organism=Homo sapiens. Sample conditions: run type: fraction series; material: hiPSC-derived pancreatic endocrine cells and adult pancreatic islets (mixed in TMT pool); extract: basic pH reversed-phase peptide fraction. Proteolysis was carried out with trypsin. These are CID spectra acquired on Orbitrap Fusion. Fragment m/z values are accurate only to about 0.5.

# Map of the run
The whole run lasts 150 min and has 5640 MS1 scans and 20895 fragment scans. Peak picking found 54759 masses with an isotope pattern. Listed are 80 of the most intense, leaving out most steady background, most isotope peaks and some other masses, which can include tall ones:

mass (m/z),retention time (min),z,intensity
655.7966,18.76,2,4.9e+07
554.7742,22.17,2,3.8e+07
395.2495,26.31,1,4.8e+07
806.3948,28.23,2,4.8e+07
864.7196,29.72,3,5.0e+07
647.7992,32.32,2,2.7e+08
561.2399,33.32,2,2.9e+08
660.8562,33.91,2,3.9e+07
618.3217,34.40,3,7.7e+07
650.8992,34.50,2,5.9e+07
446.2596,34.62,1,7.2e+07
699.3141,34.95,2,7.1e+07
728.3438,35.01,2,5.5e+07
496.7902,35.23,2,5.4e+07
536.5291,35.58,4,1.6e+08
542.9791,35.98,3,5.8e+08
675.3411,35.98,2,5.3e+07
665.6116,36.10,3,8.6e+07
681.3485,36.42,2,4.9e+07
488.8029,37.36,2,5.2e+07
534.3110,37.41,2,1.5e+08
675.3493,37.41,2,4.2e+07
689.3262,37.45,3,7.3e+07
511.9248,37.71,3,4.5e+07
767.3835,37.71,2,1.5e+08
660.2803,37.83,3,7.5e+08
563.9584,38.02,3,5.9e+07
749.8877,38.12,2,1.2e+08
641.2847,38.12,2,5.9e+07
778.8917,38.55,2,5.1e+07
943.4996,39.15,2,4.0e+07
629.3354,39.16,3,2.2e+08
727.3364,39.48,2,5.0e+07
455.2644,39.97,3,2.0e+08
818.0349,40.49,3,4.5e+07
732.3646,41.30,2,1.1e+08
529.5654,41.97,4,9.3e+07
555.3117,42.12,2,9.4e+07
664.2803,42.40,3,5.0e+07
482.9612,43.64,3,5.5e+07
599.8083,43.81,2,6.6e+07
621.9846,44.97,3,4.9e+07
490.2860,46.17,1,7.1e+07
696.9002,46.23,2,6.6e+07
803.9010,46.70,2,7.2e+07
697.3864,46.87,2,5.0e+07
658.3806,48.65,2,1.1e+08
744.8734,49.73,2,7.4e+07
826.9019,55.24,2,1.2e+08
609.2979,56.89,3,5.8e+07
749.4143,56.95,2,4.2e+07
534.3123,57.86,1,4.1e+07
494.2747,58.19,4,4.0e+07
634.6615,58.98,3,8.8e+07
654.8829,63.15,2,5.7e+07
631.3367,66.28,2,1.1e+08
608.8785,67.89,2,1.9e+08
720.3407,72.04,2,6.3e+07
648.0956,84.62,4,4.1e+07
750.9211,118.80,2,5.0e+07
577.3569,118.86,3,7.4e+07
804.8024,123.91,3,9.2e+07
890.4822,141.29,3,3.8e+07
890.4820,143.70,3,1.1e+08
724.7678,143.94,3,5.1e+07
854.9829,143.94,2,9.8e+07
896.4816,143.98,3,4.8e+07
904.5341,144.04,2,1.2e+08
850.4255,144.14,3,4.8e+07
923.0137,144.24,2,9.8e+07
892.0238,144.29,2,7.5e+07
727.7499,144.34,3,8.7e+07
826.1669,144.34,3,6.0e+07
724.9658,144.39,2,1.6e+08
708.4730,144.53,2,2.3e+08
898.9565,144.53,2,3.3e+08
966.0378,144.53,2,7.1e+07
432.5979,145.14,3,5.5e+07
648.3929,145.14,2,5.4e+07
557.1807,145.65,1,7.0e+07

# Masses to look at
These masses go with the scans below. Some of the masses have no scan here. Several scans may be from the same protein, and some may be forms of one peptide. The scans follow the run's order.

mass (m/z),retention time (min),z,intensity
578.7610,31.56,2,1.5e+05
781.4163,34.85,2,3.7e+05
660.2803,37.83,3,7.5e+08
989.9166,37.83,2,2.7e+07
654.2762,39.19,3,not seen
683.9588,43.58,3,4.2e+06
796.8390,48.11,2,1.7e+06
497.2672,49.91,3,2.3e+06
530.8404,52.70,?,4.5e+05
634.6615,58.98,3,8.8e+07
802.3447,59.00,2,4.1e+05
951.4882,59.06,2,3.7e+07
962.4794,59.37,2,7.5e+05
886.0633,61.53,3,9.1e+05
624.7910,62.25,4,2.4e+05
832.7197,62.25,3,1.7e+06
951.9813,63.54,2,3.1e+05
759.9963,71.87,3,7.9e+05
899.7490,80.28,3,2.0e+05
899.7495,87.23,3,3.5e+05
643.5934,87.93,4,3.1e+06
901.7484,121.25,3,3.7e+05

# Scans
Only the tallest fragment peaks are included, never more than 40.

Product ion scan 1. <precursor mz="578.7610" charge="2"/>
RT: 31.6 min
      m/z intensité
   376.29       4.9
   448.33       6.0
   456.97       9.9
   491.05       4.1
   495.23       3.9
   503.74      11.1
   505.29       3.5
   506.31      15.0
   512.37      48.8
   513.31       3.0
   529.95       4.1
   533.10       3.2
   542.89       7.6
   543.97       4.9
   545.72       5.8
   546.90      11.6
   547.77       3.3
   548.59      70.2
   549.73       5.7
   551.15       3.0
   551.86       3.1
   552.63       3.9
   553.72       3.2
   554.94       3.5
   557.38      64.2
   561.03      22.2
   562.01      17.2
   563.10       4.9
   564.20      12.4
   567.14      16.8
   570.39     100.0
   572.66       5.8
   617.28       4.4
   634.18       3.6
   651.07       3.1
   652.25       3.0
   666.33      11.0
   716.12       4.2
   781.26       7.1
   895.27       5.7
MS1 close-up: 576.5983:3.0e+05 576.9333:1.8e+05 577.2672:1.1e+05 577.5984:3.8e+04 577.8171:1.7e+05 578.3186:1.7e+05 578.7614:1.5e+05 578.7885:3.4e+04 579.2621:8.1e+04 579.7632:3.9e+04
What it could be: {"[TMT6plex]-YIC[Carbamidomethyl]DNQD": "low, 50%"}
Peak labels:
ion	m/z
b2	506.31
b3	666.33
b4	781.26
b5	895.27
y3	376.29
y4	491.05
y5-NH3	634.18
y5	651.07

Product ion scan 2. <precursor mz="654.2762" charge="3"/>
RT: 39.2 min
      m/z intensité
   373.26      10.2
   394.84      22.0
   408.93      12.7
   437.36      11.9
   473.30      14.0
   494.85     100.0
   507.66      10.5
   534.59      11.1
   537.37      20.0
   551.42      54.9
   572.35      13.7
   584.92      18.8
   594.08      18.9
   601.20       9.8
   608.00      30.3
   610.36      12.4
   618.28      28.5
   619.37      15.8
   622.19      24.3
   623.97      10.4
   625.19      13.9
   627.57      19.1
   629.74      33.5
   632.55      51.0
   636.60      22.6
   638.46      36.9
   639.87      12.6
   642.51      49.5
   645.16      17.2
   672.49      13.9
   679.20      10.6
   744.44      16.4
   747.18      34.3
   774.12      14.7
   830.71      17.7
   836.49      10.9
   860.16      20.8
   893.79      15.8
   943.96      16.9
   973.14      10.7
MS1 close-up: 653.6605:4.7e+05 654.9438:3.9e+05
What it could be: {"[TMT6plex]-EC[Carbamidomethyl]C[Carbamidomethyl]HGDLLEC[Carbamidomethyl]AD[Dehydrated]DR": "moderate, 70%", "[TMT6plex]-EC[Carbamidomethyl]C[Carbamidomethyl]HGDLLEC[Carbamidomethyl]ADD[Dehydrated]R": "very low, 15%"}
Peak labels for the leading candidate:
ion	m/z
b6++	494.85
b7++	551.42
y6	747.18
b8++	608.00
y5	618.28
y7	860.16
b13++	893.79
b9++	672.49
b4++	408.93
b5++	437.36
b12++	836.49
b3	679.20
y5-NH3	601.20

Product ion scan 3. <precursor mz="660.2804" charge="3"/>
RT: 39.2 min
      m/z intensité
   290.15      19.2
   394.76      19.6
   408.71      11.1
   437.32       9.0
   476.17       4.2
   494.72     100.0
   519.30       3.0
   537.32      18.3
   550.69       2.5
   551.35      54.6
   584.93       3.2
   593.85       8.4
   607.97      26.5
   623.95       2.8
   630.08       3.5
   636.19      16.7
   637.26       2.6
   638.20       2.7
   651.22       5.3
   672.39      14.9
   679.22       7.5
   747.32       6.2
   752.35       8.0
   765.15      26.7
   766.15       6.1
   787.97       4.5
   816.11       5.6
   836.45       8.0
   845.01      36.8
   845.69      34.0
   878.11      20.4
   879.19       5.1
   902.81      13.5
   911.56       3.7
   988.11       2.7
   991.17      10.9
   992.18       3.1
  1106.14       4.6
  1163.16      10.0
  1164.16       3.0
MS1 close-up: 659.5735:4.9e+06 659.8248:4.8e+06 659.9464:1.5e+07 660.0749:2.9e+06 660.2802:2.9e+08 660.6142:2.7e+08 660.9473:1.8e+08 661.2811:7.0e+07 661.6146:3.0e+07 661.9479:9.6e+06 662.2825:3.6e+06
What it could be: {"[TMT6plex]-EC[Carbamidomethyl]C[Carbamidomethyl]HGDLLEC[Carbamidomethyl]ADDR": "very high, 99%"}
Peak labels:
ion	m/z
b6++	494.72
b7++	551.35
b12++	845.01
y6	765.15
b8++	607.97
y7	878.11
y2	290.15
y5	636.19
b9++	672.39
b13++	902.81
b4++	408.71
y8	991.17
y10	1163.16
b5++	437.32
b10++	752.35
b3	679.22
y6 13C	766.15
b4	816.11
y7 13C	879.19
y9	1106.14
b11++	787.97
y4	476.17
y8 13C	992.18
b2	519.30
y10 13C	1164.16
b6	988.11
y5 13C	637.26

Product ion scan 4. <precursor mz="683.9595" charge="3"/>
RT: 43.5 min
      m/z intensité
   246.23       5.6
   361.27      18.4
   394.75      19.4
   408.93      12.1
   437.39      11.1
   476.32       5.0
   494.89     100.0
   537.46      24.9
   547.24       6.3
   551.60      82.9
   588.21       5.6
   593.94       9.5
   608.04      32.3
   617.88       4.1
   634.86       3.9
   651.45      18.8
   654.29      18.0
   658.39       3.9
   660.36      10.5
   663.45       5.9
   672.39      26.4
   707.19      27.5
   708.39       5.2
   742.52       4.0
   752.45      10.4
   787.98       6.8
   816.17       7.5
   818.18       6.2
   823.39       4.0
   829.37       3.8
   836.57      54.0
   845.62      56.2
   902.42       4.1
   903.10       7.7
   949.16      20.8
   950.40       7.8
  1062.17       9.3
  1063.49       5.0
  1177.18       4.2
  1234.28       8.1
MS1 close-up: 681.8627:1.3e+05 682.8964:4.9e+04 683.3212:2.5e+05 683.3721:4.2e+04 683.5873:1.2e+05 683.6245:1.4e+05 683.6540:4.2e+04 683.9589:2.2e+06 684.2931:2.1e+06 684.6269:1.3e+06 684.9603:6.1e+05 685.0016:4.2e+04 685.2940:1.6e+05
Against scan 3, the neutral mass is about 71.04 Da heavier. Shared peaks include that scan's b5++, b6++, b7++, b8++, b9++, b10++, b11++ and b13++. Shifted by that mass: scan 3's y2 to 361.27 (y3 here), y4 to 547.24 (y5 here), y5 to 707.19 (y6 here), y7 to 949.16 (y8 here), y8 to 1062.17 (y9 here).
What it could be: {"[TMT6plex]-EC[Carbamidomethyl]C[Carbamidomethyl]HGDLLEC[Carbamidomethyl]ADDRA": "very high, 99%"}
Peak labels:
ion	m/z
b6++	494.89
b7++	551.60
b12++	845.62
b12-H2O++ or y7	836.57
b8++	608.04
y6	707.19
b9++	672.39
y8	949.16
y3	361.27
b14+++	654.29
b4++	408.93
b5++	437.39
b10++	752.45
y9	1062.17
y11	1234.28
b13++	903.10
b4	816.17
b11++	787.98
y5	547.24
y7-H2O	818.18
y2	246.23
y6 13C	708.39
y4	476.32
y11++	617.88

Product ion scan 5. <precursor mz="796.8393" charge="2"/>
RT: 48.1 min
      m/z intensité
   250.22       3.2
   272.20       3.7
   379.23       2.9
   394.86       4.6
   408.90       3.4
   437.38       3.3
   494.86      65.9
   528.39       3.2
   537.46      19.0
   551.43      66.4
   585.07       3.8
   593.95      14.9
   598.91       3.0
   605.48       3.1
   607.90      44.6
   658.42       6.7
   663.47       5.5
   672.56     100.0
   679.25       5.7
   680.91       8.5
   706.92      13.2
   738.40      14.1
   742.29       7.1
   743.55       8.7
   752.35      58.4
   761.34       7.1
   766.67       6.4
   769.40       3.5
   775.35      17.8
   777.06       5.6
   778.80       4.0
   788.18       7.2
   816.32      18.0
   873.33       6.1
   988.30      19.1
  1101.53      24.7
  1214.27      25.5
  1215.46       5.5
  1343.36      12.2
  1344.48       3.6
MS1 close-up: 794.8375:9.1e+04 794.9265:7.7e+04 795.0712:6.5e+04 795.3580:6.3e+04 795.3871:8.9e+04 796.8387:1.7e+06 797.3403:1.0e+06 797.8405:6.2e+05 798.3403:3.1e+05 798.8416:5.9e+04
Relative to scan 3, the neutral mass is about 386.16 Da lighter. Recurring here: scan 3's b3, b4, b6, b6++, b7++, b8++, b9++ and b10++. Shifted by that mass: scan 3's y5 to 250.22 (y2 here), y6 to 379.23 (y3 here).
What it could be: {"[TMT6plex]-EC[Carbamidomethyl]C[Carbamidomethyl]HGDLLEC[Carbamidomethyl]A": "very high, 99%"}
Peak labels:
ion	m/z
b9++	672.56
b7++	551.43
b6++	494.86
b10++	752.35
b8++	607.90
b8	1214.27
b7	1101.53
b6	988.30
y9++	537.46
b4	816.32
b9	1343.36
b10-H2O++	743.55
b5	873.33
b3	679.25
b8 13C	1215.46
b9 13C	1344.48
y2	250.22
y3	379.23

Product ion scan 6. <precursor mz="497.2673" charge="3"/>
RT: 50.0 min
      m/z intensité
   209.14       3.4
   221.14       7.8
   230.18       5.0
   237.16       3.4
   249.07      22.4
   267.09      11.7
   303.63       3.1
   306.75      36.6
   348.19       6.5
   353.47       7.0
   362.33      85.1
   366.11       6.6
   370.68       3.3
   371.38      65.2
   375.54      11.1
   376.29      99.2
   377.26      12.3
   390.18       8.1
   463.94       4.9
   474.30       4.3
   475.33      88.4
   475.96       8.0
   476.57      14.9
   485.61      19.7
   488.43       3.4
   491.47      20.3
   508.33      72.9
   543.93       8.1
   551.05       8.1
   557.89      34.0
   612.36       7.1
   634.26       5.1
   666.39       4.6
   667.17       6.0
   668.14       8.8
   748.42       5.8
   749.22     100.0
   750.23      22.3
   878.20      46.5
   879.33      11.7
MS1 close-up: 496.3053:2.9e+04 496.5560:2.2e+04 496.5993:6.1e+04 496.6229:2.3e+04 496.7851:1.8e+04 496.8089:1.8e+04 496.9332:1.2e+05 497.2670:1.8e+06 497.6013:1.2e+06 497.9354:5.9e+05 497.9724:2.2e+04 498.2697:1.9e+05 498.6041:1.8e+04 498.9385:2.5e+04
What it could be: {"[TMT6plex]-C[Carbamidomethyl]PFDEHVK[TMT6plex]": "very high, 99%"}
Peak labels:
ion	m/z
b4	749.22
y1	376.29
y2	475.33
y4-H2O++ or a1	362.33
b6++	508.33
y4++	371.38
y3++	306.75
b7++	557.89
b4 13C	750.23
prec-H2O+++	491.47
y1 13C	377.26
b4++	375.54
b1	390.18
y7++	551.05
y3	612.36
b4-H2O++	366.11
b3	634.26

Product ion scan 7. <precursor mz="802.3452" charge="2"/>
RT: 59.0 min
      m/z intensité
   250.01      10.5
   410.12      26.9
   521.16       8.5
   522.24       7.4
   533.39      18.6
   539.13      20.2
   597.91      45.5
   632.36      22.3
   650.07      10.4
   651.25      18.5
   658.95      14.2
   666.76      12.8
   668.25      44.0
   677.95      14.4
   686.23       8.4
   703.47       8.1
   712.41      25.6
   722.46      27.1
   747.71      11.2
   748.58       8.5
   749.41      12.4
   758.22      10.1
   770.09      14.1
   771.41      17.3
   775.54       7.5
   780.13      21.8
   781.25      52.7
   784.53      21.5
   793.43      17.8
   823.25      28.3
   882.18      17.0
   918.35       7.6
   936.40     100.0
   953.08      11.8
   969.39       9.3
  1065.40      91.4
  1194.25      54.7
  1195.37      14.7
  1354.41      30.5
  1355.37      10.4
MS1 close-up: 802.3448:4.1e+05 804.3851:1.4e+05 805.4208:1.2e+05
What it could be: {"[TMT6plex]-EYEATLEEC[Carbamidomethyl]C[Carbamidomethyl]A": "very high, 99%"}
Peak labels:
ion	m/z
b6	936.40
b7	1065.40
b8	1194.25
y6	781.25
y5	668.25
b9	1354.41
b5	823.25
b4	722.46
y3	410.12
y4	539.13
b3	651.25
prec-H2O++	793.43
y7	882.18
b8 13C	1195.37
y8	953.08
y2	250.01
y5-H2O	650.07
b9 13C	1355.37
y4-H2O	521.16
b6-H2O	918.35

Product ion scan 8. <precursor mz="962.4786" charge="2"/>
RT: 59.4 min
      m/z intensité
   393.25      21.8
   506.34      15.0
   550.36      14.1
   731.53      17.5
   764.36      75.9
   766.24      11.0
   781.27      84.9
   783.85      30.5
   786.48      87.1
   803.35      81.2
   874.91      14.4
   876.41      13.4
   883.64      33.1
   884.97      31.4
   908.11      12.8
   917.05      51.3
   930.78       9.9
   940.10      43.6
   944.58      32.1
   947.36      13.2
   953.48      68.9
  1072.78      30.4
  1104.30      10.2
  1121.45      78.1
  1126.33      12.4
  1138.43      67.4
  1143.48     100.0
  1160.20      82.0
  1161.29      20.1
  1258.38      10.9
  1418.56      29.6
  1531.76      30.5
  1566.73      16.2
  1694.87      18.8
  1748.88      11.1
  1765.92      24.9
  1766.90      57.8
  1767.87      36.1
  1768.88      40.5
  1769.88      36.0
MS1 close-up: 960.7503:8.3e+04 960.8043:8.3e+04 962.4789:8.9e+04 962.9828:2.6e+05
What it could be: {"[TMT6plex]-YIC[Carbamidomethyl]DNQDTISSK[TMT6plex] + a sodium ion in place of a proton (+21.982 Da) (site open)": "high, 90%"}
Peak labels:
ion	m/z
b7	1160.20
b4	803.35
y8	1121.45
y5	764.36
prec-H2O++	953.48
b5	917.05
y11	1531.76
y10	1418.56
b1	393.25
b7 13C	1161.29
b2	506.34
y3	550.36
y11++	766.24
y9	1258.38

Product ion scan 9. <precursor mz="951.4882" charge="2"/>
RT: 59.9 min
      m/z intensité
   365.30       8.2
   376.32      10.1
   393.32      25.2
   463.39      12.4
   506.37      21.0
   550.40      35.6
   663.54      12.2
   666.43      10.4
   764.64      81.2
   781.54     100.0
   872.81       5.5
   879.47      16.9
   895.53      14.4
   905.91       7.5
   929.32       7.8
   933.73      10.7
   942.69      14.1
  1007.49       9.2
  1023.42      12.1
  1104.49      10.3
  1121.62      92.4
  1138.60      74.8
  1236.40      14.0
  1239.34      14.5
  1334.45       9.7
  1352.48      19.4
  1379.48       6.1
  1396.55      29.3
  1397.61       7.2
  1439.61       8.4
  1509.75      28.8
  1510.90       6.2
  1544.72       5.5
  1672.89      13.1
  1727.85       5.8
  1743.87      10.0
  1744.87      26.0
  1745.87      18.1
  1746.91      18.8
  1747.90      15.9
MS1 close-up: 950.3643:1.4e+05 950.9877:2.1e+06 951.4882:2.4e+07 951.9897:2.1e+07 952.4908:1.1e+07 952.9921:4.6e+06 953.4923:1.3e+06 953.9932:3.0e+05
Compared with scan 8, the neutral mass is about 21.98 Da lighter. Recurring here: that scan's b1, b2, y3, y5 and y8. Moved by the same mass: that scan's b4 to 781.54, b5 to 895.53, b7 to 1138.60, y9 to 1236.40, y10 to 1396.55.
What it could be: {"[TMT6plex]-YIC[Carbamidomethyl]DNQDTISSK[TMT6plex]": "very high, 99%"}
Peak labels:
ion	m/z
b4	781.54
y8	1121.62
y5	764.64
b7	1138.60
y3	550.40
y10	1396.55
y11	1509.75
b1	393.32
b2	506.37
b9	1352.48
y6	879.47
b5	895.53
prec-H2O++	942.69
y9	1236.40
y2	463.39
y4	663.54
b6	1023.42
b3	666.43
y8-NH3	1104.49
y1	376.32
y7	1007.49
b10	1439.61
a1	365.30
y10 13C	1397.61
y11 13C	1510.90
y10-NH3	1379.48

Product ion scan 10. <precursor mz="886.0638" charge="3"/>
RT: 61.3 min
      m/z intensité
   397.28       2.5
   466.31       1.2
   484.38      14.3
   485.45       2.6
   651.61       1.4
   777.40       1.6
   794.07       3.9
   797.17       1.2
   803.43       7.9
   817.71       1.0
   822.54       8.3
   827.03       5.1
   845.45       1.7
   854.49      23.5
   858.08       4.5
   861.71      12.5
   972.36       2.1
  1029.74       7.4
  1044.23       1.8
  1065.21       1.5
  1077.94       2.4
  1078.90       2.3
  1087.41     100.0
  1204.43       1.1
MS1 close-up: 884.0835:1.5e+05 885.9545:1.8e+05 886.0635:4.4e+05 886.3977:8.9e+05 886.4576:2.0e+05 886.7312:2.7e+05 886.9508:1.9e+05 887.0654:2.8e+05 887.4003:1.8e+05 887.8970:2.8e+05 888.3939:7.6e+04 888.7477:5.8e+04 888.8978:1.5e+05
What it could be: {"[TMT6plex]-EYEATLEEC[Carbamidomethyl]C[Carbamidomethyl]AK[TMT6plex]DDPHAC[Carbamidomethyl]": "moderate, 70%"}
Peak labels:
ion	m/z
b14++	1087.41
y4	484.38
b16+++	803.43
b13++	1029.74
b17+++	827.03
y4 13C	485.45
b12++	972.36

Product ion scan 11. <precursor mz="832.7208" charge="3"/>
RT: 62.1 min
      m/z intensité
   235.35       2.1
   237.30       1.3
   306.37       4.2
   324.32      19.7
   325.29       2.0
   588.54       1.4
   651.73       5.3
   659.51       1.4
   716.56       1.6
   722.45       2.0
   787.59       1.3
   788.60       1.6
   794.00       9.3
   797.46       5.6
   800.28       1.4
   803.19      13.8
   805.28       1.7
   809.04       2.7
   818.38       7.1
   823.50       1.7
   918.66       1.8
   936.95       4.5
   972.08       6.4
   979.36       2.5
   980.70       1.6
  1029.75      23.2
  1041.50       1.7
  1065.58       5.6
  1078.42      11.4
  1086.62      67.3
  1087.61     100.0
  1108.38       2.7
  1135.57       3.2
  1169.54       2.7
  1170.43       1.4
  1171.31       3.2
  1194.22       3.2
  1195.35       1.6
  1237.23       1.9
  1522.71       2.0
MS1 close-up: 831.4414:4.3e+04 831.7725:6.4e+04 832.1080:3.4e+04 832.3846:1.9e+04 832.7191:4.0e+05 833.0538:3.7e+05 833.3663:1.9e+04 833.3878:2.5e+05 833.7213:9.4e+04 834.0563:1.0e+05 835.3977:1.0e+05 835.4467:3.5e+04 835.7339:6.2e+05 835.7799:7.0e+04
Compared with scan 7, the neutral mass is about 892.46 Da heavier. Recurring here: that scan's b4, b5 and b7.
What it could be: {"[TMT6plex]-EYEATLEEC[Carbamidomethyl]C[Carbamidomethyl]AK[TMT6plex]DDPHA": "very high, 99%"}
Peak labels:
ion	m/z
b14++	1086.62
b13++	1029.75
y3	324.32
b16+++	803.19
b14-H2O++	1078.42
b12++	972.08
b7	1065.58
y3-H2O	306.37
b15++	1135.57
b4	722.45
b5	823.50

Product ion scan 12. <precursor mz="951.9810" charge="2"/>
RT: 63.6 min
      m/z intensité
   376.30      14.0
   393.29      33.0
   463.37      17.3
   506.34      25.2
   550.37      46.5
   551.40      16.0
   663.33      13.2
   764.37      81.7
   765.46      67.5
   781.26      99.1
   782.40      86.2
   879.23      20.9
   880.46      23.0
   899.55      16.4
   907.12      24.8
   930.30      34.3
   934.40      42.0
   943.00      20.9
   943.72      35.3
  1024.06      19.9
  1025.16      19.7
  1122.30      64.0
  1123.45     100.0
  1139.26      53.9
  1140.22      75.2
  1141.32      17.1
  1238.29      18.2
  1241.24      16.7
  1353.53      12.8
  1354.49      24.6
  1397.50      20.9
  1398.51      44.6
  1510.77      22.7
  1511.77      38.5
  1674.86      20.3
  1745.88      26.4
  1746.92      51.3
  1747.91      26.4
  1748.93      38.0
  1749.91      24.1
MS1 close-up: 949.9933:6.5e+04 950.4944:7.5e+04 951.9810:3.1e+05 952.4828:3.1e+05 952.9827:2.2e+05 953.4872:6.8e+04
Against scan 9, this peptide measures about 0.99 Da heavier. Recurring here: that scan's b1, b2, b4, y1, y2, y3, y4 and y5.
What it could be: {"[TMT6plex]-YIC[Carbamidomethyl]DN[Deamidated]QDTISSK[TMT6plex]": "low, 55%", "[TMT6plex]-YIC[Carbamidomethyl]DNQ[Deamidated]DTISSK[TMT6plex]": "low, 45%"}
Peak labels for the leading candidate:
ion	m/z
b4	781.26
y5	764.37
y8	1122.30
b7	1139.26
y3	550.37
b1	393.29
b2	506.34
y11	1510.77
b5-NH3 or y6	879.23
prec-H2O++	943.00
y10	1397.50
y2	463.37
y3 13C	551.40
y1	376.30
y4	663.33
b9	1353.53

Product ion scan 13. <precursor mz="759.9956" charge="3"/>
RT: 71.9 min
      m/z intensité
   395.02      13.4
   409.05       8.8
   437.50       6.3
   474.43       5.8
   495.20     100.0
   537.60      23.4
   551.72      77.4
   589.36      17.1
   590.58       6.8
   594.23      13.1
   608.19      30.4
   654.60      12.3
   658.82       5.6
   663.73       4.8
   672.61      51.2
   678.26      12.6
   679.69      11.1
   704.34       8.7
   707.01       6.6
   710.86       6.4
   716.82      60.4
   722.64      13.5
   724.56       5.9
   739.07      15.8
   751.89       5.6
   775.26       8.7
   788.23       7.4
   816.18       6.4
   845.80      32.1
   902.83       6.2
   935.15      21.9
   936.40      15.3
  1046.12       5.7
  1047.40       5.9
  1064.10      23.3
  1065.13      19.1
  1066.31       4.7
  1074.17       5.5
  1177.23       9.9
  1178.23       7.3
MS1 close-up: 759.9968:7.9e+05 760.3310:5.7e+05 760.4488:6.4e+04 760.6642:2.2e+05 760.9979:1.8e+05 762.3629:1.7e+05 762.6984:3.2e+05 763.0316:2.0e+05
Relative to scan 4, this peptide measures about 228.11 Da heavier. The peaks in common include that scan's b4, b4++, b7++, b8++, b9++, b12++, b13++ and b14+++. Shifted by that mass: that scan's y2 to 474.43 (y4 here), y4 to 704.34 (y6 here), y5 to 775.26 (y7 here), y6 to 935.15 (y8 here), y8 to 1177.23 (y10 here).
What it could be: {"[TMT6plex]-EC[Carbamidomethyl]C[Carbamidomethyl]HGDLLEC[Carbamidomethyl]ADDRADL": "very high, 99%"}
Peak labels:
ion	m/z
b7++	551.72
b9++	672.61
b12++	845.80
b8++	608.19
y9	1064.10
y8	935.15
y9 13C	1065.13
y5 or y10++	589.36
y13-H2O++	722.64
b15+++	678.26
b14+++	654.60
y10	1177.23
b4++	409.05
y7	775.26
y6	704.34
y10 13C	1178.23
b4	816.18
b13++	902.83
y9-NH3	1047.40
y4	474.43
b16++	1074.17

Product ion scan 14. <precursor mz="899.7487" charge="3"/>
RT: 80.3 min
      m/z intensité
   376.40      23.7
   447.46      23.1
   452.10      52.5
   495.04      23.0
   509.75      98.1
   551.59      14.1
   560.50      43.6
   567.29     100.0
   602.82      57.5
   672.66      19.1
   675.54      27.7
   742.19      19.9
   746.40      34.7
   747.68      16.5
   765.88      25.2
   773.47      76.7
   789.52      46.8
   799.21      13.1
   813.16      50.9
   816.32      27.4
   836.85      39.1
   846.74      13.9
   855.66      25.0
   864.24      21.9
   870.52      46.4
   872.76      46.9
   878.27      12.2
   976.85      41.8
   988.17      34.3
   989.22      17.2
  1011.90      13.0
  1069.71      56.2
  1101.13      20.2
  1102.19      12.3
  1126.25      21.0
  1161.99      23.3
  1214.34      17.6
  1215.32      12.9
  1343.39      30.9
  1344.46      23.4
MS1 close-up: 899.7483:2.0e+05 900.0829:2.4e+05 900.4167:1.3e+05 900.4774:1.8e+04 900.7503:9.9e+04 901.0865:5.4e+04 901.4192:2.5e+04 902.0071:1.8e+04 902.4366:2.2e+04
Against scan 13, this peptide measures about 419.26 Da heavier. The peaks in common include scan 13's b4, b7++ and b9++.
What it could be: {"[TMT6plex]-EC[Carbamidomethyl]C[Carbamidomethyl]HGDLLEC[Trioxidation]ADDRADLAK[TMT6plex]": "high, 85%"}
Peak labels:
ion	m/z
y9++	602.82
b16++	1069.71
y6++	452.10
y3	560.50
b14++	976.85
y5	746.40
b9	1343.39
y4	675.54
b4	816.32
y13++	855.66
y1	376.40
b9 13C	1344.46
y2	447.46
b6++	495.04
b17++	1126.25
y11++	742.19
b9++	672.66
b10++	747.68
b7++	551.59
y12++	799.21
b15++	1011.90

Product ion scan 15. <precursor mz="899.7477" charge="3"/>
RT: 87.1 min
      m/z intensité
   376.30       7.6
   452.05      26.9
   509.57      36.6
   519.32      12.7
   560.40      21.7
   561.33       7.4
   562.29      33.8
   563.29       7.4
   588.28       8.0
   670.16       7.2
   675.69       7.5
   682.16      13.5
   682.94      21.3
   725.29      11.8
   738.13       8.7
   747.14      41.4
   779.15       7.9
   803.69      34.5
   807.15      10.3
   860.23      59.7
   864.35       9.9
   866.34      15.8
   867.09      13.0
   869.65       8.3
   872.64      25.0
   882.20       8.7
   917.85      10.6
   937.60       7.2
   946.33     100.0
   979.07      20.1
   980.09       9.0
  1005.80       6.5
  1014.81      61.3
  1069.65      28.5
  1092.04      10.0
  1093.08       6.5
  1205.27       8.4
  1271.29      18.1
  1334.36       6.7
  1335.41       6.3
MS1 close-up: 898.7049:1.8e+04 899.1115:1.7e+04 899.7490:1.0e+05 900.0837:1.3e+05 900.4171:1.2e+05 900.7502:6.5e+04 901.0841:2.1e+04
Same precursor as scan 14, but 7 min later. A modification may sit on another residue here, which would move the fragments between the two sites. The peaks in common include that scan's b16++, y1, y3 and y6++.
What it could be: {"[TMT6plex]-EC[Carbamidomethyl]C[Trioxidation]HGDLLEC[Carbamidomethyl]ADDRADLAK[TMT6plex]": "high, 90%"}
Peak labels:
ion	m/z
y15++	946.33
y16++	1014.81
y13++	860.23
y11++	747.14
y7++	509.57
y12++	803.69
b16++	1069.65
y6++	452.05
y3	560.40
b6	979.07
y10++	682.16
b2	519.32
y14++	917.85
b4	807.15
b5	864.35
b6 13C	980.09
b8	1205.27
a4	779.15
y1	376.30
y3 13C	561.33
b3	670.16
b9	1334.36
b9 13C	1335.41

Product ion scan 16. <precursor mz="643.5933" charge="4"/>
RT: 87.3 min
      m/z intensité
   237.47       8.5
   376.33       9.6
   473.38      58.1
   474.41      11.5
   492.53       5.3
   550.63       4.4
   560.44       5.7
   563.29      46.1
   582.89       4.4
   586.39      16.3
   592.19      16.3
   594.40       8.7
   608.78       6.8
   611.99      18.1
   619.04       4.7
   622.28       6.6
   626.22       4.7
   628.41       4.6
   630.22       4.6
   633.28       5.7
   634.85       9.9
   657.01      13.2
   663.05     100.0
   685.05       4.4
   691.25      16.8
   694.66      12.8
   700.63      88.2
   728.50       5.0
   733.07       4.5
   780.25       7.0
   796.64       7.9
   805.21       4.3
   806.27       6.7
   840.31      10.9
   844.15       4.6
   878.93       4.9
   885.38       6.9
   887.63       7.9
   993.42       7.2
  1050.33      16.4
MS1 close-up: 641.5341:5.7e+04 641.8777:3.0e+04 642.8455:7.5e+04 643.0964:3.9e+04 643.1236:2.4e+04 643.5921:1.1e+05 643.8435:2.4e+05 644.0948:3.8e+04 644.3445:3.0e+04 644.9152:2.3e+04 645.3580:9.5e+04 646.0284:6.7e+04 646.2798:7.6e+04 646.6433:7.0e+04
What it could be: {"[TMT6plex]-NEC[Carbamidomethyl]FLSHK[TMT6plex]D[Dehydrated]DSPDLPK[TMT6plex]": "very low, 35%", "[TMT6plex]-NEC[Carbamidomethyl]FLSHK[TMT6plex]DD[Dehydrated]SPDLPK[TMT6plex]": "very low, 35%", "[TMT6plex]-NEC[Carbamidomethyl]FLS[Dehydrated]HK[TMT6plex]DDSPDLPK[TMT6plex]": "very low, 10%"}
Peak labels for the leading candidate:
ion	m/z
b13+++	663.05
y14+++ or b14+++	700.63
y2	473.38
b10+++	563.29
y14++ or b14++	1050.33
y3	586.39
b11+++ or y12-H2O+++	592.19
y2 13C	474.41
y11++	840.31
y1	376.33
y2++ or b2++	237.47
y10++	796.64
b13++	993.42
b4	780.25
y6	885.38
y11+++	560.44
b3	633.28
b10++	844.15

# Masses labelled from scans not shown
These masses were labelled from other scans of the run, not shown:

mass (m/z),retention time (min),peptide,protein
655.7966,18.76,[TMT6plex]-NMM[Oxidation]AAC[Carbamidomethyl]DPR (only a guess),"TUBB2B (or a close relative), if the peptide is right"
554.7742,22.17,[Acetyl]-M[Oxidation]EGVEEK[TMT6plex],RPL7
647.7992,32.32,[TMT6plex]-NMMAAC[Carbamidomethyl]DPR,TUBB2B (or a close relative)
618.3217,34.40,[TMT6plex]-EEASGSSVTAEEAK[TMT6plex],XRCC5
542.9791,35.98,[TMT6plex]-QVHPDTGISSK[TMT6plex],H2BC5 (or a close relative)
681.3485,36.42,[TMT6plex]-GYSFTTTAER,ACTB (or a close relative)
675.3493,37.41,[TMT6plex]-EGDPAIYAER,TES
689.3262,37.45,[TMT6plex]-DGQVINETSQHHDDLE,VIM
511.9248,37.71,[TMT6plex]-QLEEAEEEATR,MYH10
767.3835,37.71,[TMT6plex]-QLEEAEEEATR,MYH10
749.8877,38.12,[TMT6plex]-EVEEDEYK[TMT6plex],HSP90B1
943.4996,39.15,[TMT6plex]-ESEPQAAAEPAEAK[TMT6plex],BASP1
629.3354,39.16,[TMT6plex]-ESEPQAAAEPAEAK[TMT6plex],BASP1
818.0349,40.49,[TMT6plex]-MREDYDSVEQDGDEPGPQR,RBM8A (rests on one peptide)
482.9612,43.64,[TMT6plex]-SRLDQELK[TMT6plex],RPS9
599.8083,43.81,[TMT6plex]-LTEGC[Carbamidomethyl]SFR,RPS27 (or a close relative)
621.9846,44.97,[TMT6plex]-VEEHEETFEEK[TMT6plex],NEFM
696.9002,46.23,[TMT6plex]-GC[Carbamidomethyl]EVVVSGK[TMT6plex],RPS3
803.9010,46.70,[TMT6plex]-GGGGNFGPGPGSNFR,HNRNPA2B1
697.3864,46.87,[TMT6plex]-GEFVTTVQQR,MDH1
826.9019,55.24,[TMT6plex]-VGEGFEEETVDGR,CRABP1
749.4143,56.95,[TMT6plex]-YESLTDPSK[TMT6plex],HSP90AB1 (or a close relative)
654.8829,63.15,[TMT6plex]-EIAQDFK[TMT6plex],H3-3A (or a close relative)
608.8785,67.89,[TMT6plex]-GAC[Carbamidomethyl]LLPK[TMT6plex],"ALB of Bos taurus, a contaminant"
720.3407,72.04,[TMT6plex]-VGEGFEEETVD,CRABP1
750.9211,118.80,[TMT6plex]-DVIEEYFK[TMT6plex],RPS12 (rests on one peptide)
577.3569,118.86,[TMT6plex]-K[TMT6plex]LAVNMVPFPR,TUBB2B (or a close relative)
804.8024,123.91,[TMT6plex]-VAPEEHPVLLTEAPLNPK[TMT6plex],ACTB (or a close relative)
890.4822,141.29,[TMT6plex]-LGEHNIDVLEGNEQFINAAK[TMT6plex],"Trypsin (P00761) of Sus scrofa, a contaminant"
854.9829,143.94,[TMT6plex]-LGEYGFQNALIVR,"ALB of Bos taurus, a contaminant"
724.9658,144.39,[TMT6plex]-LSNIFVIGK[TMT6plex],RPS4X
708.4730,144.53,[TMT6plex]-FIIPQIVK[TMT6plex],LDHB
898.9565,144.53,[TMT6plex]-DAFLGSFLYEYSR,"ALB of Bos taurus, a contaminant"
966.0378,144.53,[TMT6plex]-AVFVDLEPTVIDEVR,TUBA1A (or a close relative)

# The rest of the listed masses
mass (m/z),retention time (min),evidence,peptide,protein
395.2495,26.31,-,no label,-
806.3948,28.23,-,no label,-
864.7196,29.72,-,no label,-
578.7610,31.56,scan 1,[TMT6plex]-YIC[Carbamidomethyl]DNQD (uncertain),"ALB of Bos taurus, a contaminant, if the peptide is right"
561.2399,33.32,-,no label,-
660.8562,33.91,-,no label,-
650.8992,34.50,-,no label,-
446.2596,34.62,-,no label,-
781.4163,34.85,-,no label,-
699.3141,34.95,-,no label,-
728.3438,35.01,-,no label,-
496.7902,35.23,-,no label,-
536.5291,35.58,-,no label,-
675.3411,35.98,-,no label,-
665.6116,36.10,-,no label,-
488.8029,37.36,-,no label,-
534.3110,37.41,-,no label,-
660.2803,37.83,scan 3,[TMT6plex]-EC[Carbamidomethyl]C[Carbamidomethyl]HGDLLEC[Carbamidomethyl]ADDR,"ALB of Bos taurus, a contaminant"
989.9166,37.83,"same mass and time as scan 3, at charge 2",[TMT6plex]-EC[Carbamidomethyl]C[Carbamidomethyl]HGDLLEC[Carbamidomethyl]ADDR,"ALB of Bos taurus, a contaminant"
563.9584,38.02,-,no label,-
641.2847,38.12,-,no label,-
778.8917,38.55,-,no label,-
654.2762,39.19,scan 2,[TMT6plex]-EC[Carbamidomethyl]C[Carbamidomethyl]HGDLLEC[Carbamidomethyl]AD[Dehydrated]DR (site uncertain),"ALB of Bos taurus, a contaminant"
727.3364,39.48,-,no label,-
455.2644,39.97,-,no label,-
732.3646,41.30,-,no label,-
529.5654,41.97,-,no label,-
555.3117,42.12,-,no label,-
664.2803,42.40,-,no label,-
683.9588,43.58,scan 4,[TMT6plex]-EC[Carbamidomethyl]C[Carbamidomethyl]HGDLLEC[Carbamidomethyl]ADDRA,"ALB of Bos taurus, a contaminant"
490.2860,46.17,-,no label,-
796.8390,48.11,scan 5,[TMT6plex]-EC[Carbamidomethyl]C[Carbamidomethyl]HGDLLEC[Carbamidomethyl]A,"ALB of Bos taurus, a contaminant"
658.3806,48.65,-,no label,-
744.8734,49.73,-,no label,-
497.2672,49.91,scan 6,[TMT6plex]-C[Carbamidomethyl]PFDEHVK[TMT6plex],"ALB of Bos taurus, a contaminant"
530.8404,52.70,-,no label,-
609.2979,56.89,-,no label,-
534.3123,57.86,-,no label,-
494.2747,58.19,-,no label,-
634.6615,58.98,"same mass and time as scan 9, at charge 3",[TMT6plex]-YIC[Carbamidomethyl]DNQDTISSK[TMT6plex],"ALB of Bos taurus, a contaminant"
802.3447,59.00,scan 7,[TMT6plex]-EYEATLEEC[Carbamidomethyl]C[Carbamidomethyl]A,"ALB of Bos taurus, a contaminant"
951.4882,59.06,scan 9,[TMT6plex]-YIC[Carbamidomethyl]DNQDTISSK[TMT6plex],"ALB of Bos taurus, a contaminant"
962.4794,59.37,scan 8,"[TMT6plex]-YIC[Carbamidomethyl]DNQDTISSK[TMT6plex] and a sodium ion in place of a proton (+21.982 Da), position not fixed by the fragments","ALB of Bos taurus, a contaminant"
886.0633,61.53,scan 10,[TMT6plex]-EYEATLEEC[Carbamidomethyl]C[Carbamidomethyl]AK[TMT6plex]DDPHAC[Carbamidomethyl] (uncertain),"ALB of Bos taurus, a contaminant, if the peptide is right"
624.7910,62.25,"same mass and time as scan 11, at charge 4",[TMT6plex]-EYEATLEEC[Carbamidomethyl]C[Carbamidomethyl]AK[TMT6plex]DDPHA,"ALB of Bos taurus, a contaminant"
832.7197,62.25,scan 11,[TMT6plex]-EYEATLEEC[Carbamidomethyl]C[Carbamidomethyl]AK[TMT6plex]DDPHA,"ALB of Bos taurus, a contaminant"
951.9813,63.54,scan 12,[TMT6plex]-YIC[Carbamidomethyl]DN[Deamidated]QDTISSK[TMT6plex] (site uncertain),"ALB of Bos taurus, a contaminant"
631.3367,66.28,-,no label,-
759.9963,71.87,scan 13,[TMT6plex]-EC[Carbamidomethyl]C[Carbamidomethyl]HGDLLEC[Carbamidomethyl]ADDRADL,"ALB of Bos taurus, a contaminant"
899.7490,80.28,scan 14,[TMT6plex]-EC[Carbamidomethyl]C[Carbamidomethyl]HGDLLEC[Trioxidation]ADDRADLAK[TMT6plex],"ALB of Bos taurus, a contaminant"
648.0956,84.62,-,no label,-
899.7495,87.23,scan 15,[TMT6plex]-EC[Carbamidomethyl]C[Trioxidation]HGDLLEC[Carbamidomethyl]ADDRADLAK[TMT6plex],"ALB of Bos taurus, a contaminant"
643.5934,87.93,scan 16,[TMT6plex]-NEC[Carbamidomethyl]FLSHK[TMT6plex]D[Dehydrated]DSPDLPK[TMT6plex] (site uncertain),"ALB of Bos taurus, a contaminant"
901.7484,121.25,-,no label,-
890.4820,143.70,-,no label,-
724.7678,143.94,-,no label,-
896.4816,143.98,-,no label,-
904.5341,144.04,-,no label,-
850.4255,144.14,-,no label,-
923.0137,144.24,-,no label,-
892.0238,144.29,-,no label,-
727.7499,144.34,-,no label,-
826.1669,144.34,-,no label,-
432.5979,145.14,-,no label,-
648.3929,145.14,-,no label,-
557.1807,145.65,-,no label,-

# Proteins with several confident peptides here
- Scans 2, 3, 4, 5, 6, 7, 8, 9, 11, 12, 13, 14, 15 and 16: 10 peptides of Albumin (ALB, P02769, Bos taurus), a common contaminant. These scans cover residues 58-65, 123-138, 267-297 and 375-391 of its 607 residues. Scans 1 and 10 may belong here too.